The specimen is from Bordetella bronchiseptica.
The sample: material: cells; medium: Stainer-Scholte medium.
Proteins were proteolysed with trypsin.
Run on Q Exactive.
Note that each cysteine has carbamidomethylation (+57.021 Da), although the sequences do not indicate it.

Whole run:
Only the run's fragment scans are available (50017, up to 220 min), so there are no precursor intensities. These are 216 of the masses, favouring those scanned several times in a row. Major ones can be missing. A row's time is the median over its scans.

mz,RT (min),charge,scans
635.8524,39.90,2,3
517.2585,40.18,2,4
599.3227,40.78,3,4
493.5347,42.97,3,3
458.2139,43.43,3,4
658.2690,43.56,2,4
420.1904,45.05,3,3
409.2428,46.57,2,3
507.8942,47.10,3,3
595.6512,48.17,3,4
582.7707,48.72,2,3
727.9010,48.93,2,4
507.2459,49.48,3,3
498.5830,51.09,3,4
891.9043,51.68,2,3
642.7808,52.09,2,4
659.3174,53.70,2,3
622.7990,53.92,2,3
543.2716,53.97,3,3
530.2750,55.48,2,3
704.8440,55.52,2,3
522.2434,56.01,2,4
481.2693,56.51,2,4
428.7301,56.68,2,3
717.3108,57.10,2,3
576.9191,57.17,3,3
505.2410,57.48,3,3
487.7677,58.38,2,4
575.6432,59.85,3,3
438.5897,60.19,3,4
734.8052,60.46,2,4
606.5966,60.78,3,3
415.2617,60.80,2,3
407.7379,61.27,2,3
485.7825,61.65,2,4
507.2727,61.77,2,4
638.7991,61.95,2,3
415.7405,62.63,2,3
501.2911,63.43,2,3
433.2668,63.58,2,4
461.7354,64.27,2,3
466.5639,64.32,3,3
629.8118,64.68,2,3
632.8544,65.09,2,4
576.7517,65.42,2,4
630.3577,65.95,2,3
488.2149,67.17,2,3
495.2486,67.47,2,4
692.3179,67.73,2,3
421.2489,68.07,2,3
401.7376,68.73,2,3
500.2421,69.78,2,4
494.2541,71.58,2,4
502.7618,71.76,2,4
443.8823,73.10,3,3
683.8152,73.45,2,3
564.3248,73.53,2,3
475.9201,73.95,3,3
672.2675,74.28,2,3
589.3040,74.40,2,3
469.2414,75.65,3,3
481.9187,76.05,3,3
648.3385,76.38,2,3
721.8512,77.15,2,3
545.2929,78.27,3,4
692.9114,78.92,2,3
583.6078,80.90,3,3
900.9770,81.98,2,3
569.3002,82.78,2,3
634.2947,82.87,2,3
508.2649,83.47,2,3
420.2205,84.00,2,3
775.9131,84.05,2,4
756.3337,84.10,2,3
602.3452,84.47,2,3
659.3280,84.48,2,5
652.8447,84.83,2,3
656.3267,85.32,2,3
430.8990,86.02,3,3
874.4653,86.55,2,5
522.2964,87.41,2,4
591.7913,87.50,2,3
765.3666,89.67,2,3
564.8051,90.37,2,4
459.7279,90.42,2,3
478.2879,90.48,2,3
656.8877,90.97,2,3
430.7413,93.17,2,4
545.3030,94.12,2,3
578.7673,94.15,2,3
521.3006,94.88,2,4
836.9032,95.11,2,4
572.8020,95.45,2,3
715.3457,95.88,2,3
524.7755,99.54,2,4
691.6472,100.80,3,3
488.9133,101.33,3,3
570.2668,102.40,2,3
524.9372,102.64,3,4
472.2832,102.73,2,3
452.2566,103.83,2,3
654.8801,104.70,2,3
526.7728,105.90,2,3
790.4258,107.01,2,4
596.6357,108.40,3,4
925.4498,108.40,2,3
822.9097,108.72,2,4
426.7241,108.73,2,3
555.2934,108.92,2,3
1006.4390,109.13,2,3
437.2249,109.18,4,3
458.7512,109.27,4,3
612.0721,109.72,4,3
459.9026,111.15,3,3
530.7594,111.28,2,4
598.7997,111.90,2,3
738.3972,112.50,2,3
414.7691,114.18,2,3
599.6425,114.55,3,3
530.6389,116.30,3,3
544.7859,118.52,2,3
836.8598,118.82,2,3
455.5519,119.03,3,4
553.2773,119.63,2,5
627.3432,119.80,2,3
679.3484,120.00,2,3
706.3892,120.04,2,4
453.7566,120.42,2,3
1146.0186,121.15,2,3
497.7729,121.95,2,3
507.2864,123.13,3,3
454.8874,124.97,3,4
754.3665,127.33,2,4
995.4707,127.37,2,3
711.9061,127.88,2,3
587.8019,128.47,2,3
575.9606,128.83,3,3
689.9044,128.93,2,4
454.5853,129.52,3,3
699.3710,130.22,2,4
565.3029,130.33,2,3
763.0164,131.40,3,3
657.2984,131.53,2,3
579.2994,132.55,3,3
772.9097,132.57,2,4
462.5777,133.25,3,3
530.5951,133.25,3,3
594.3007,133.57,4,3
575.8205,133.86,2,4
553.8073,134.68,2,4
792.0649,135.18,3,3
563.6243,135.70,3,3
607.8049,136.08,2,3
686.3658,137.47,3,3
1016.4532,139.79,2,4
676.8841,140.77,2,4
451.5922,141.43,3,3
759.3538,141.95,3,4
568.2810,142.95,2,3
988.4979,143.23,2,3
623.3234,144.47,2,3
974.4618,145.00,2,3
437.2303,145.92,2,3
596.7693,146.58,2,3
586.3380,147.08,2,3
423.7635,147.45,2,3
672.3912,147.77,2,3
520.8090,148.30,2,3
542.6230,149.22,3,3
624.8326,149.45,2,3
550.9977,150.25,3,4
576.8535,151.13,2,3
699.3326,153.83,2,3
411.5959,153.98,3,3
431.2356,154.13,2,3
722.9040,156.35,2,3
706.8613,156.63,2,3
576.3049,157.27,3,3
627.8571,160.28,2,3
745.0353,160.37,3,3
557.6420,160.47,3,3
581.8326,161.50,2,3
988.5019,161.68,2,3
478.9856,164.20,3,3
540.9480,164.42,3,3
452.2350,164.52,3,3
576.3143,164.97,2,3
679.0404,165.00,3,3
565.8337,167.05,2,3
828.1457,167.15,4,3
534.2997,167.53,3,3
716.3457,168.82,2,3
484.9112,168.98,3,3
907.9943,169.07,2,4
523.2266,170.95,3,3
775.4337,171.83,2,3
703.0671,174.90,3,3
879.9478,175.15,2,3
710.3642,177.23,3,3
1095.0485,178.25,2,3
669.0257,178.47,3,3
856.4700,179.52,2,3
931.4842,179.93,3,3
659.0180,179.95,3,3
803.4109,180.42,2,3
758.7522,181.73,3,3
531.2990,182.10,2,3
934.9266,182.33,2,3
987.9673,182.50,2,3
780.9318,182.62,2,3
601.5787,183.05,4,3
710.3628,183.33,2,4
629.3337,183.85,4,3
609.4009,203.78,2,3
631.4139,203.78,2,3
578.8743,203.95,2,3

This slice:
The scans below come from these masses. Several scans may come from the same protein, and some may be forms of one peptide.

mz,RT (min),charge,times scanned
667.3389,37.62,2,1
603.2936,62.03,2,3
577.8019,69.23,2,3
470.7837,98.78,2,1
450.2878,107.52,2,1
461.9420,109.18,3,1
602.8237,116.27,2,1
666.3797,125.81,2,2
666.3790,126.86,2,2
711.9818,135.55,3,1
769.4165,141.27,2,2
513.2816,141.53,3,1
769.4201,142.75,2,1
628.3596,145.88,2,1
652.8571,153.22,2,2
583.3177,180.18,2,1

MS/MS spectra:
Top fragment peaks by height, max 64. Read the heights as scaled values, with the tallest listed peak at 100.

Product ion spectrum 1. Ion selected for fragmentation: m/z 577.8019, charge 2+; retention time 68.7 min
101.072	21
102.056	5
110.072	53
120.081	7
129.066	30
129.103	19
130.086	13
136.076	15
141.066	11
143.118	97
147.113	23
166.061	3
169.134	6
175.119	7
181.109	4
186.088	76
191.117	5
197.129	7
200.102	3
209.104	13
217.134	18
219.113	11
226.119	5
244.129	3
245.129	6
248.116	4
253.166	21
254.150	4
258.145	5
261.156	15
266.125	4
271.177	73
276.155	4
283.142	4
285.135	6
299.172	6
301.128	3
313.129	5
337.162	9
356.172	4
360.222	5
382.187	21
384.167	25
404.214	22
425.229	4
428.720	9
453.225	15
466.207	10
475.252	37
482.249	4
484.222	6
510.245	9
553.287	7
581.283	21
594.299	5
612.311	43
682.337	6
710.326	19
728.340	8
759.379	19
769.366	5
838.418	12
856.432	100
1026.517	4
Candidate: GAGIPFHAGAEK (confidence 99%)
Protein: TRAP transporter solute receptor, TAXI family (L490_4785, A0ABR4RGU3)
Ions assigned:
101.07,a2
102.06,imm E
110.07,imm H
120.08,imm F
129.07,b2
129.10,y1-H2O
130.09,y1-NH3
147.11,y1
181.11,int HA-CO
186.09,b3
200.10,int AGA
209.10,int HA
217.13,int PF-CO
245.13,int PF
258.15,y2-H2O
266.13,int HAG
271.18,a4
276.16,y2
285.14,int FH
299.17,b4
337.16,int HAGA
356.17,int FHA
382.19,int PFH
404.21,y4
428.72,y8^2+
453.23,int PFHA
475.25,y5
510.25,int PFHAG
581.28,int PFHAGA
594.30,y6-H2O
612.31,y6
759.38,y7
838.42,y8-H2O
856.43,y8

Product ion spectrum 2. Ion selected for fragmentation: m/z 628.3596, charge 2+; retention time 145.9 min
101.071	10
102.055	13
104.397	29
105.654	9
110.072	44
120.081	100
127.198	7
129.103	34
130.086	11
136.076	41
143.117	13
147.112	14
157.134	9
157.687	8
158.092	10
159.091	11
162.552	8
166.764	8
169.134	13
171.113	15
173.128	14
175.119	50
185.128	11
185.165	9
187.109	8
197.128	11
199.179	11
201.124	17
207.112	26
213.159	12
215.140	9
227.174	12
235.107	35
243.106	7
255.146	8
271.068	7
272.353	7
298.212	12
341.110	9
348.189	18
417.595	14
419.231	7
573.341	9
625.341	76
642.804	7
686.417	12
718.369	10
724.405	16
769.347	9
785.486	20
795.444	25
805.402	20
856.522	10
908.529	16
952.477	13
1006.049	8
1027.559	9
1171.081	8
Candidate: AYLLAVPAGQPR (confidence 99%)
Protein: N-acetyltransferase YedL (L490_4819, A0ABR4RII8)
Ions assigned:
101.07,imm Q
136.08,imm Y
158.09,y1-NH3
175.12,y1
207.11,a2
235.11,b2
255.15,y2-NH3
298.21,int LLA
348.19,b3
625.34,y6
724.41,y7
795.44,y8
908.53,y9

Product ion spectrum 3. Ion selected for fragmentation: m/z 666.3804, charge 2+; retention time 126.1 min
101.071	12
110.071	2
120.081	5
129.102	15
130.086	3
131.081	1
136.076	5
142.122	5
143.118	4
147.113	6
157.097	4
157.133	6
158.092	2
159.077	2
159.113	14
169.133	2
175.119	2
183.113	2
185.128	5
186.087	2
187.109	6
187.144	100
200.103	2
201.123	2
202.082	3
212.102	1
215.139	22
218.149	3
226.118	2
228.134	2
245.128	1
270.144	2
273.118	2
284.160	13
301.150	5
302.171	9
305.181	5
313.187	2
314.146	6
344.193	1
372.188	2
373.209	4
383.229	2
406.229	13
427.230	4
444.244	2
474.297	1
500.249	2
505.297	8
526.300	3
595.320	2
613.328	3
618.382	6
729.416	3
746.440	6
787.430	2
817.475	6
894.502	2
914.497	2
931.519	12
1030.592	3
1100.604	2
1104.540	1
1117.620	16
Candidate: TISVNAQLVTSAK (confidence 99%)
Protein: TRAP transporter solute receptor, TAXI family (L490_4785, A0ABR4RGU3)
Ions assigned:
101.07,imm Q
129.10,y1-H2O
130.09,y1-NH3
131.08,int SA-CO
147.11,y1
158.09,int NA-CO
159.08,int SA
159.11,int SV-CO
186.09,int NA
187.11,int SV
187.14,a2
200.10,int AQ
201.12,y2-NH3
215.14,b2
218.15,y2
284.16,b3-H2O
301.15,int SVN
302.17,b3
305.18,y3
313.19,int AQL
314.15,int NAQ
372.19,int SVNA
383.23,b4-H2O
406.23,y4
427.23,int NAQL
505.30,y5
618.38,y6
729.42,y7-NH3
746.44,y7
817.48,y8
914.50,y9-NH3
931.52,y9
1030.59,y10
1117.62,y11

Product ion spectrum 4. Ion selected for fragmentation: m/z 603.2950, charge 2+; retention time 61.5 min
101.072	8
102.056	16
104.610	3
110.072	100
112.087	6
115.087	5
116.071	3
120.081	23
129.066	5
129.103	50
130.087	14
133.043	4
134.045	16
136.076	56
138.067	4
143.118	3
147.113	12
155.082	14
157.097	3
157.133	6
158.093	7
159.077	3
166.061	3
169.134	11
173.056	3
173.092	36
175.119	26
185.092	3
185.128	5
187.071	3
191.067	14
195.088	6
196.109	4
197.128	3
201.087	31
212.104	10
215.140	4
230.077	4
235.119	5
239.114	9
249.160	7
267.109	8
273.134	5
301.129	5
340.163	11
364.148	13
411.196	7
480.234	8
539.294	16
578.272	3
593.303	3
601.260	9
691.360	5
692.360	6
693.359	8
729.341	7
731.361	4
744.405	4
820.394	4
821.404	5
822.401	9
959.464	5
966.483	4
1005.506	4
Candidate: AEYLKPNQAGD (confidence 99%)
Protein: TRAP transporter solute receptor, TAXI family (L490_4785, A0ABR4RGU3)
Ions assigned:
101.07,imm Q
102.06,imm E
134.05,y1
136.08,imm Y
173.06,y2-H2O
173.09,a2
191.07,y2
201.09,b2
340.16,int PNQ
364.15,b3
601.26,y6
1005.51,y9

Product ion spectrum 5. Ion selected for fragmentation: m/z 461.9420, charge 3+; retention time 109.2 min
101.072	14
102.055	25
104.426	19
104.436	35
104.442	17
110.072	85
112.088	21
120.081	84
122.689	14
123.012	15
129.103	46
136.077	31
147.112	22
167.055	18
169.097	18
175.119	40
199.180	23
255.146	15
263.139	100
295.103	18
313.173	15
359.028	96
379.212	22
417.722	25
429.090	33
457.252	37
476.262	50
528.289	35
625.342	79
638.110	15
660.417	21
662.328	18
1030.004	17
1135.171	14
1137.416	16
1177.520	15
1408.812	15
Candidate: KAYLLAVPAGQPR (confidence 90%)
Protein: N-acetyltransferase YedL (L490_4819, A0ABR4RII8)
Ions assigned:
101.07,imm Q
112.09,imm R-NH3
136.08,imm Y
175.12,y1
255.15,y2-NH3
313.17,y6^2+
457.25,y4
528.29,y5
625.34,y6

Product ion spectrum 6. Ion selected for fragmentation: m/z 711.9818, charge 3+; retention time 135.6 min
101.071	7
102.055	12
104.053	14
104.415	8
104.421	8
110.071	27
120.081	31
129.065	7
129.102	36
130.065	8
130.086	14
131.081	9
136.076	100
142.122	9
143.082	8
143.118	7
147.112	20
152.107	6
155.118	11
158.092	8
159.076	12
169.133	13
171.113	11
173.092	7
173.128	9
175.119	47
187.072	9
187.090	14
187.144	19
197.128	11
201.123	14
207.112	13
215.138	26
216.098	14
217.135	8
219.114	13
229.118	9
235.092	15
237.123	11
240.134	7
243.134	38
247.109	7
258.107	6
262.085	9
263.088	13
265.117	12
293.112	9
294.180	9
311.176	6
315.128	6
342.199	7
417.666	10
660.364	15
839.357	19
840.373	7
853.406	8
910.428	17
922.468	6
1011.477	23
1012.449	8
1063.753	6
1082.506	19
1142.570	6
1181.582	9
Candidate: unidentified

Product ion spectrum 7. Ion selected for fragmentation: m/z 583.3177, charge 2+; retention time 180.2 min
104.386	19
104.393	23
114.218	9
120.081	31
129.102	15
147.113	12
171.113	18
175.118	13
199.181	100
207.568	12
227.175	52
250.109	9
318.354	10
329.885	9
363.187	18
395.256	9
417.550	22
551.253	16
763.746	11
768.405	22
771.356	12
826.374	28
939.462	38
Candidate: LILGAFGMTDK (confidence 99%)
Protein: TRAP transporter solute receptor, TAXI family (L490_4785, A0ABR4RGU3)
Ions assigned:
120.08,imm F
129.10,y1-H2O
147.11,y1
171.11,int LG
199.18,a2
227.18,b2
363.19,y3
551.25,y5
826.37,y8
939.46,y9

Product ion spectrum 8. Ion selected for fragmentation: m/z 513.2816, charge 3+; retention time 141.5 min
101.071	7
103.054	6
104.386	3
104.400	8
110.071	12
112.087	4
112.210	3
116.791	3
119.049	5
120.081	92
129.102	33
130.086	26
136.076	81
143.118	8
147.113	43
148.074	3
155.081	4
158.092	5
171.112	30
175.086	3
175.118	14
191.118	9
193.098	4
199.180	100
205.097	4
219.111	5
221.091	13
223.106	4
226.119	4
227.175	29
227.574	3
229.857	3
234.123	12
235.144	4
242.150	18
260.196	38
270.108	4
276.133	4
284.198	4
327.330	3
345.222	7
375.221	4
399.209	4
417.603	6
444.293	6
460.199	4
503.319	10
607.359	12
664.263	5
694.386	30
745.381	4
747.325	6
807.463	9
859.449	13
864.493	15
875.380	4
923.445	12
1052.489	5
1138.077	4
Compared with scan 7, the neutral mass is about 372.20 Da heavier. Recurring here: that scan's b2 and y1. Shifted by that mass: scan 7's y5 to 923.45 (y8 here).
Candidate: LILGAFGM(+15.99)TDKDIK (confidence 90%)
Protein: TRAP transporter solute receptor, TAXI family (L490_4785, A0ABR4RGU3)
Ions assigned:
120.08,imm F
129.10,y1-H2O
130.09,y1-NH3
143.12,int LG-CO
147.11,y1
171.11,int LG
191.12,int AF-CO
199.18,a2
205.10,int FG
219.11,int AF
227.18,b2
242.15,int LGA
260.20,y2
276.13,int GAF
284.20,int ILG
375.22,y3
503.32,y4
859.45,y8-CH4SO
923.45,y8

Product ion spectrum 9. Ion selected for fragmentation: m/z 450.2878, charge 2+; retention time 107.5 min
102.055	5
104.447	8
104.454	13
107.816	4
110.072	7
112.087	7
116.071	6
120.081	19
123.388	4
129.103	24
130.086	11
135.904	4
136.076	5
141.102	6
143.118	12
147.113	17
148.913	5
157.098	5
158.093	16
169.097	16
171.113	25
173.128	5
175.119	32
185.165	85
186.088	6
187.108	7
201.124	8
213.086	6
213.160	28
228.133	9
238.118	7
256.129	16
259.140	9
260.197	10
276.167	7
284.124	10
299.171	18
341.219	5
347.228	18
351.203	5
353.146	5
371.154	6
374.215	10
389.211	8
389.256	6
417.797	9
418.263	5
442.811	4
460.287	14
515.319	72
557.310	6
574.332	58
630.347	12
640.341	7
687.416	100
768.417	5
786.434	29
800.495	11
Candidate: VIINALTR (confidence 99%)
Protein: Bis(5'-nucleosyl)-tetraphosphatase, symmetrical (apaH, Q7WF80)
Ions assigned:
112.09,imm R-NH3
158.09,y1-NH3
175.12,y1
185.17,a2
186.09,int NA
213.16,b2
228.13,int IN
259.14,y2-NH3
276.17,y2
299.17,int INA
341.22,int IIN
460.29,y4
557.31,y5-NH3
574.33,y5
687.42,y6
800.50,y7
Likely also present: LGVDPASLK (2+), giving y1 147.11, b2 171.11, y2 260.20, y3 347.23, y4 418.26, y5 515.32, y6 630.35, y8 786.43

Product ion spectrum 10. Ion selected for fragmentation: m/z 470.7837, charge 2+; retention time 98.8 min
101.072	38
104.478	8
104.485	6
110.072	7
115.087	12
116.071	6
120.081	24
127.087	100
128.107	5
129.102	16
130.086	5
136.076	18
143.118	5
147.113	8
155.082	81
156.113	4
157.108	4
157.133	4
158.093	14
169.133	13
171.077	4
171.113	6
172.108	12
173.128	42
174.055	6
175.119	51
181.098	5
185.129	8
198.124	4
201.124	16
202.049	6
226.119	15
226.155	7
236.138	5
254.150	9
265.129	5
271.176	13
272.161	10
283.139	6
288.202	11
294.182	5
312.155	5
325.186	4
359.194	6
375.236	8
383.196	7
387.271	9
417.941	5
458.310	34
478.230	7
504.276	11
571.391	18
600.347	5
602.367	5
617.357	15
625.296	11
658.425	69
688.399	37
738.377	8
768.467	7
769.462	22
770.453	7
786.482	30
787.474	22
Candidate: GPQSLAVLR (confidence 99%)
Protein: Bis(5'-nucleosyl)-tetraphosphatase, symmetrical (apaH, Q7WF80)
Ions assigned:
101.07,imm Q
127.09,a2
143.12,int AV-CO
155.08,b2
157.11,y1-H2O
157.13,int LA-CO
158.09,y1-NH3
171.11,int AV
173.13,int SL-CO
175.12,y1
185.13,int LA
198.12,int PQ-CO
201.12,int SL
226.12,int PQ
265.13,b3-H2O
271.18,y2-NH3
272.16,int SLA
283.14,b3
288.20,y2
387.27,y3
458.31,y4
571.39,y5
658.43,y6
768.47,y7-H2O
769.46,y7-NH3
786.48,y7
Likely also present: GPVAIESIR (2+), giving b3 254.15, b4 325.19, y3 375.24, y4 504.28, y5 617.36, y6 688.40

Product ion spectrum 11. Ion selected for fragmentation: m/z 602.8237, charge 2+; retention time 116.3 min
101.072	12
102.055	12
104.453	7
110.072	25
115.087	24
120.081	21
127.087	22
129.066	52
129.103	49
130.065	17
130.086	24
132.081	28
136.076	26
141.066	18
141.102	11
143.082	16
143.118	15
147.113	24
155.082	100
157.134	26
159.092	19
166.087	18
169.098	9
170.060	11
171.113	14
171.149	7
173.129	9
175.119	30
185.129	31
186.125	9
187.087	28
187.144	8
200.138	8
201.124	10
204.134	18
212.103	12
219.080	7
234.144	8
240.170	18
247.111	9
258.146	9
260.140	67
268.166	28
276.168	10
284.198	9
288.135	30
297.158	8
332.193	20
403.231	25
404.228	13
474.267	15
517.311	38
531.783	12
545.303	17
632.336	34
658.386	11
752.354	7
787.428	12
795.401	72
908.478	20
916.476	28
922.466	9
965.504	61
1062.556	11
Candidate: AAPGIYDLQTR (confidence 90%)
Protein: N-acetyltransferase YedL (L490_4819, A0ABR4RII8)
Ions assigned:
101.07,imm Q
115.09,a2
136.08,imm Y
143.08,b2
175.12,y1
268.17,int PGI
276.17,y2
297.16,b4
404.23,y3
517.31,y4
531.78,y9^2+
632.34,y5
795.40,y6
908.48,y7
965.50,y8
1062.56,y9
Likely also present: TWEELAAAGQK (2+), giving y1 147.11, b2 288.14, y3 332.19, y4 403.23, y5 474.27, y6 545.30, y7 658.39, y8 787.43, y9 916.48

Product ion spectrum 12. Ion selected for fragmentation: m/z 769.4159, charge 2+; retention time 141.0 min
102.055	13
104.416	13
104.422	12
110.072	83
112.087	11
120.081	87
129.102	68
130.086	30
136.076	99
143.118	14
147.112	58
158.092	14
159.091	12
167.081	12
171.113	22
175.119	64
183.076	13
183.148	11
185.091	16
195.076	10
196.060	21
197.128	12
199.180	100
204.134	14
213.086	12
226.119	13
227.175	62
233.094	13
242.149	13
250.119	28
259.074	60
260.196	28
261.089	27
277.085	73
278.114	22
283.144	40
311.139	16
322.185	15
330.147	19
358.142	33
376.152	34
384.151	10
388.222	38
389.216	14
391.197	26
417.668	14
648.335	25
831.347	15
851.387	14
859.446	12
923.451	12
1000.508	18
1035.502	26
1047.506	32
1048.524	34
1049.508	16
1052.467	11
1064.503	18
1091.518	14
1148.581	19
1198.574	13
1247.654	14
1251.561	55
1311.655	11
Same neutral mass as scan 8, in a different charge state. Recurring here: scan 8's b2, y1, y2 and y8.
Candidate: LILGAFGM(+15.99)TDKDIK (confidence 90%)
Protein: TRAP transporter solute receptor, TAXI family (L490_4785, A0ABR4RGU3)
Ions assigned:
120.08,imm F
129.10,y1-H2O
130.09,y1-NH3
147.11,y1
199.18,a2
227.18,b2
242.15,int LGA
260.20,y2
389.22,int LGAF
859.45,y8-CH4SO
923.45,y8
1035.50,b10
1198.57,y11
1247.65,y12-CH4SO
1311.66,y12

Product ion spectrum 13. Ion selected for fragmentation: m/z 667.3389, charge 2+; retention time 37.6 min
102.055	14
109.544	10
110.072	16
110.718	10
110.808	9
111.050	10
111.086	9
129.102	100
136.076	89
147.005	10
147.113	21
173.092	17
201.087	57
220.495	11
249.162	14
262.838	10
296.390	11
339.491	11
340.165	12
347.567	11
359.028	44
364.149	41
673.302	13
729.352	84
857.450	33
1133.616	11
Relative to scan 4, the neutral mass is about 128.09 Da heavier. Shared peaks include scan 4's b2 and b3. Shifted by that mass: that scan's y6 to 729.35 (y7 here).
Candidate: AEYLKPNQAGDK (confidence 90%)
Protein: TRAP transporter solute receptor, TAXI family (L490_4785, A0ABR4RGU3)
Ions assigned:
102.06,imm E
129.10,y1-H2O
136.08,imm Y
147.11,y1
173.09,a2
201.09,b2
364.15,b3
729.35,y7
857.45,y8

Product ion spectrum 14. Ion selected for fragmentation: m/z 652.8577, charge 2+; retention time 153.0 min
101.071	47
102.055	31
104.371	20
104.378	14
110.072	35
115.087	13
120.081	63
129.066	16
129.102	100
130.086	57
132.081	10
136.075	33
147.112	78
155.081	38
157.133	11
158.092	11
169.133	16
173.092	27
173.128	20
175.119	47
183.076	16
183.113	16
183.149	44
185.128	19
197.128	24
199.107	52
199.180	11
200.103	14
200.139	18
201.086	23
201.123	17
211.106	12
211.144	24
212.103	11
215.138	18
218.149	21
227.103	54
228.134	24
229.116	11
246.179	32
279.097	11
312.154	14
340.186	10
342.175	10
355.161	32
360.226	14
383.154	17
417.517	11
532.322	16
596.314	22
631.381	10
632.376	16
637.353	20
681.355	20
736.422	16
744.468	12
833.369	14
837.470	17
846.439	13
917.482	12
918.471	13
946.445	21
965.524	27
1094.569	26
Candidate: LPEQTVYDIVK (confidence 99%)
Protein: TRAP transporter solute receptor, TAXI family (L490_4785, A0ABR4RGU3)
Ions assigned:
101.07,imm Q
102.06,imm E
129.10,y1-H2O
130.09,y1-NH3
136.08,imm Y
147.11,y1
183.15,a2
211.14,b2
246.18,y2
340.19,b3
355.16,int PEQ
596.31,y10^2+
637.35,y5
736.42,y6
837.47,y7
946.45,b8
965.52,y8
1094.57,y9

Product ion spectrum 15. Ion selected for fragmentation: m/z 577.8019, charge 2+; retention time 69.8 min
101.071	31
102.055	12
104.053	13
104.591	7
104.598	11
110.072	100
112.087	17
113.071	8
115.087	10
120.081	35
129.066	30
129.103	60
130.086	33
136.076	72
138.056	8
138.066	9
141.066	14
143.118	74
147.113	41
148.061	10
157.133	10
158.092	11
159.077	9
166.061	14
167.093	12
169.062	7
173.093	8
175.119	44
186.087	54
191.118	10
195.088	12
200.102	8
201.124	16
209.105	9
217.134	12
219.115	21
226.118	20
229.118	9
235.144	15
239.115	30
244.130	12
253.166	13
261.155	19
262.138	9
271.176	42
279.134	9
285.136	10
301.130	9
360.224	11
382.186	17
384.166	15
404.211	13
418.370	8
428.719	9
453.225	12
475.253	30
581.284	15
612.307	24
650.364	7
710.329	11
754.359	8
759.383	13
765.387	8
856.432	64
Same precursor as scan 1. Shared peaks include that scan's b3, y1, y4, y5, y6, y7, y8 and y8^2+.
Candidate: GAGIPFHAGAEK (confidence 99%)
Protein: TRAP transporter solute receptor, TAXI family (L490_4785, A0ABR4RGU3)
Ions assigned:
101.07,a2
102.06,imm E
110.07,imm H
120.08,imm F
129.07,b2
129.10,y1-H2O
130.09,y1-NH3
147.11,y1
158.09,a3
186.09,b3
200.10,int AGA
382.19,int PFH
404.21,y4
428.72,y8^2+
453.23,int PFHA
475.25,y5
581.28,int PFHAGA
612.31,y6
759.38,y7
856.43,y8

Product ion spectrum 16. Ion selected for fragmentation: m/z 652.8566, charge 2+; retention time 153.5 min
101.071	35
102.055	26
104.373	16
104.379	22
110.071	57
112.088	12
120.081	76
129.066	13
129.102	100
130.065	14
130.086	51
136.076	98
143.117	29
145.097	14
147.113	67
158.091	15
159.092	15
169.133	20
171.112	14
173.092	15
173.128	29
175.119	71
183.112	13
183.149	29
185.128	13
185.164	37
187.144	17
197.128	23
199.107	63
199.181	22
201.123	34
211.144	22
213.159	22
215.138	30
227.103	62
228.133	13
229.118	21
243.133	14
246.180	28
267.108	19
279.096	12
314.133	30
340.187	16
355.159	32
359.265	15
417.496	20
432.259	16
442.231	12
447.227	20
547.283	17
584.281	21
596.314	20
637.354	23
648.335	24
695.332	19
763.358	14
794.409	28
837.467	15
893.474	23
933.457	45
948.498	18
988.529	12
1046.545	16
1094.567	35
Same precursor as scan 14. Recurring here: scan 14's b2, b3, y1, y2, y5, y7, y9 and y10^2+.
Candidate: LPEQTVYDIVK (confidence 99%)
Protein: TRAP transporter solute receptor, TAXI family (L490_4785, A0ABR4RGU3)
Ions assigned:
101.07,imm Q
102.06,imm E
129.10,y1-H2O
130.09,y1-NH3
136.08,imm Y
147.11,y1
183.15,a2
211.14,b2
246.18,y2
340.19,b3
355.16,int PEQ
359.27,y3
596.31,y10^2+
637.35,y5
837.47,y7
948.50,y8-NH3
1094.57,y9

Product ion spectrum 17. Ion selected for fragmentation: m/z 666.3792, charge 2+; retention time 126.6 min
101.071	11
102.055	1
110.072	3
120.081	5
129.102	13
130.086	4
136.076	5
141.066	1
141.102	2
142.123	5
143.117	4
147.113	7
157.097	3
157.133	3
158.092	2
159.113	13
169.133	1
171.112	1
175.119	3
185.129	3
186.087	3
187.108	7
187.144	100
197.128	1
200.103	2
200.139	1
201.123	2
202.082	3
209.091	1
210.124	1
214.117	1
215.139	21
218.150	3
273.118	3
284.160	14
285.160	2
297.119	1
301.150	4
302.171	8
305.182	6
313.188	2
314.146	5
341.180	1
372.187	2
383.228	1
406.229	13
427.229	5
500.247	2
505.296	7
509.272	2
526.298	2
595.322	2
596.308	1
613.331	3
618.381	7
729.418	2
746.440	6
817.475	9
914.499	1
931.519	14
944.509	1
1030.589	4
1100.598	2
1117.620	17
The same precursor as scan 3. The peaks in common include scan 3's y4, y5, y6, y7, y8, y9, y10 and y11.
Candidate: TISVNAQLVTSAK (confidence 99%)
Protein: TRAP transporter solute receptor, TAXI family (L490_4785, A0ABR4RGU3)
Ions assigned:
101.07,imm Q
129.10,y1-H2O
130.09,y1-NH3
147.11,y1
158.09,int NA-CO
159.11,int SV-CO
186.09,int NA
187.11,int SV
187.14,a2
197.13,b2-H2O
200.10,int AQ
200.14,y2-H2O
201.12,y2-NH3
214.12,int VN
215.14,b2
218.15,y2
284.16,b3-H2O
301.15,int SVN
302.17,b3
305.18,y3
313.19,int AQL
314.15,int NAQ
372.19,int SVNA
383.23,b4-H2O
406.23,y4
427.23,int NAQL
505.30,y5
618.38,y6
729.42,y7-NH3
746.44,y7
817.48,y8
914.50,y9-NH3
931.52,y9
1030.59,y10
1100.60,y11-NH3
1117.62,y11

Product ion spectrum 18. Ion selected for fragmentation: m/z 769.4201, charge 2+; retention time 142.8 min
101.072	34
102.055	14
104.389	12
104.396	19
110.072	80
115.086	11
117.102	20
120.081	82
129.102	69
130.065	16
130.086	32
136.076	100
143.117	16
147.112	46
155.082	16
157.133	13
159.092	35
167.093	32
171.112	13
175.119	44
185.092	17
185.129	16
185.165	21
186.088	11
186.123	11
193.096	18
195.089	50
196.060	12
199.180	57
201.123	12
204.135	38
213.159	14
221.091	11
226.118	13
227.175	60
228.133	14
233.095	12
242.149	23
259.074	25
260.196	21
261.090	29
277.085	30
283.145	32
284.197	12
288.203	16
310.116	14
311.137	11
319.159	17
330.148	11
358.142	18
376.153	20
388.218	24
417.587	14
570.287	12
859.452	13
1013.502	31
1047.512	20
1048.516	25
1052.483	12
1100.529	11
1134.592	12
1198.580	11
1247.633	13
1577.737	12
The same neutral mass as scan 8, in a different charge state. The peaks in common include scan 8's b2, y1 and y2.
Candidate: LILGAFGM(+15.99)TDKDIK (confidence 90%)
Protein: TRAP transporter solute receptor, TAXI family (L490_4785, A0ABR4RGU3)
Ions assigned:
120.08,imm F
129.10,y1-H2O
130.09,y1-NH3
147.11,y1
199.18,a2
227.18,b2
260.20,y2
859.45,y8-CH4SO
1198.58,y11

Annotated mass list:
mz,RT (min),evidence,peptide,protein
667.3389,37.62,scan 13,AEYLKPNQAGDK,"TRAP transporter solute receptor, TAXI family (A0ABR4RGU3)"
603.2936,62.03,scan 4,AEYLKPNQAGD,"TRAP transporter solute receptor, TAXI family (A0ABR4RGU3)"
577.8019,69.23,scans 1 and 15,GAGIPFHAGAEK,"TRAP transporter solute receptor, TAXI family (A0ABR4RGU3)"
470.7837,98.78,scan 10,GPQSLAVLR,apaH
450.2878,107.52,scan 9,VIINALTR,apaH
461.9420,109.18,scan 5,KAYLLAVPAGQPR,N-acetyltransferase YedL (A0ABR4RII8)
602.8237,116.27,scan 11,AAPGIYDLQTR,N-acetyltransferase YedL (A0ABR4RII8)
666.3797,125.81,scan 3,TISVNAQLVTSAK,"TRAP transporter solute receptor, TAXI family (A0ABR4RGU3)"
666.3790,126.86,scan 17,TISVNAQLVTSAK,"TRAP transporter solute receptor, TAXI family (A0ABR4RGU3)"
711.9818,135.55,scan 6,unlabelled,-
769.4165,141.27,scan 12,LILGAFGM(+15.99)TDKDIK,"TRAP transporter solute receptor, TAXI family (A0ABR4RGU3)"
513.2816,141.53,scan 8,LILGAFGM(+15.99)TDKDIK,"TRAP transporter solute receptor, TAXI family (A0ABR4RGU3)"
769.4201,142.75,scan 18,LILGAFGM(+15.99)TDKDIK,"TRAP transporter solute receptor, TAXI family (A0ABR4RGU3)"
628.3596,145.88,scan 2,AYLLAVPAGQPR,N-acetyltransferase YedL (A0ABR4RII8)
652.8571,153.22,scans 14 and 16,LPEQTVYDIVK,"TRAP transporter solute receptor, TAXI family (A0ABR4RGU3)"
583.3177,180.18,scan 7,LILGAFGMTDK,"TRAP transporter solute receptor, TAXI family (A0ABR4RGU3)"

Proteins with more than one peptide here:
- Scans 1, 3, 4, 7, 8, 12, 13, 14, 15, 16, 17 and 18: 7 peptides of TRAP transporter solute receptor, TAXI family (L490_4785, A0ABR4RGU3). These scans cover residues 155-180, 248-271 and 300-311 of its 320 residues.
- Scans 2, 5 and 11: 3 peptides of N-acetyltransferase YedL (L490_4819, A0ABR4RII8). These scans cover residues 156-168 and 294-304 of its 396 residues.
- Scans 9 and 10: 2 peptides of Bis(5'-nucleosyl)-tetraphosphatase, symmetrical (apaH, Q7WF80). These scans cover residues 45-53 and 176-183 of its 277 residues.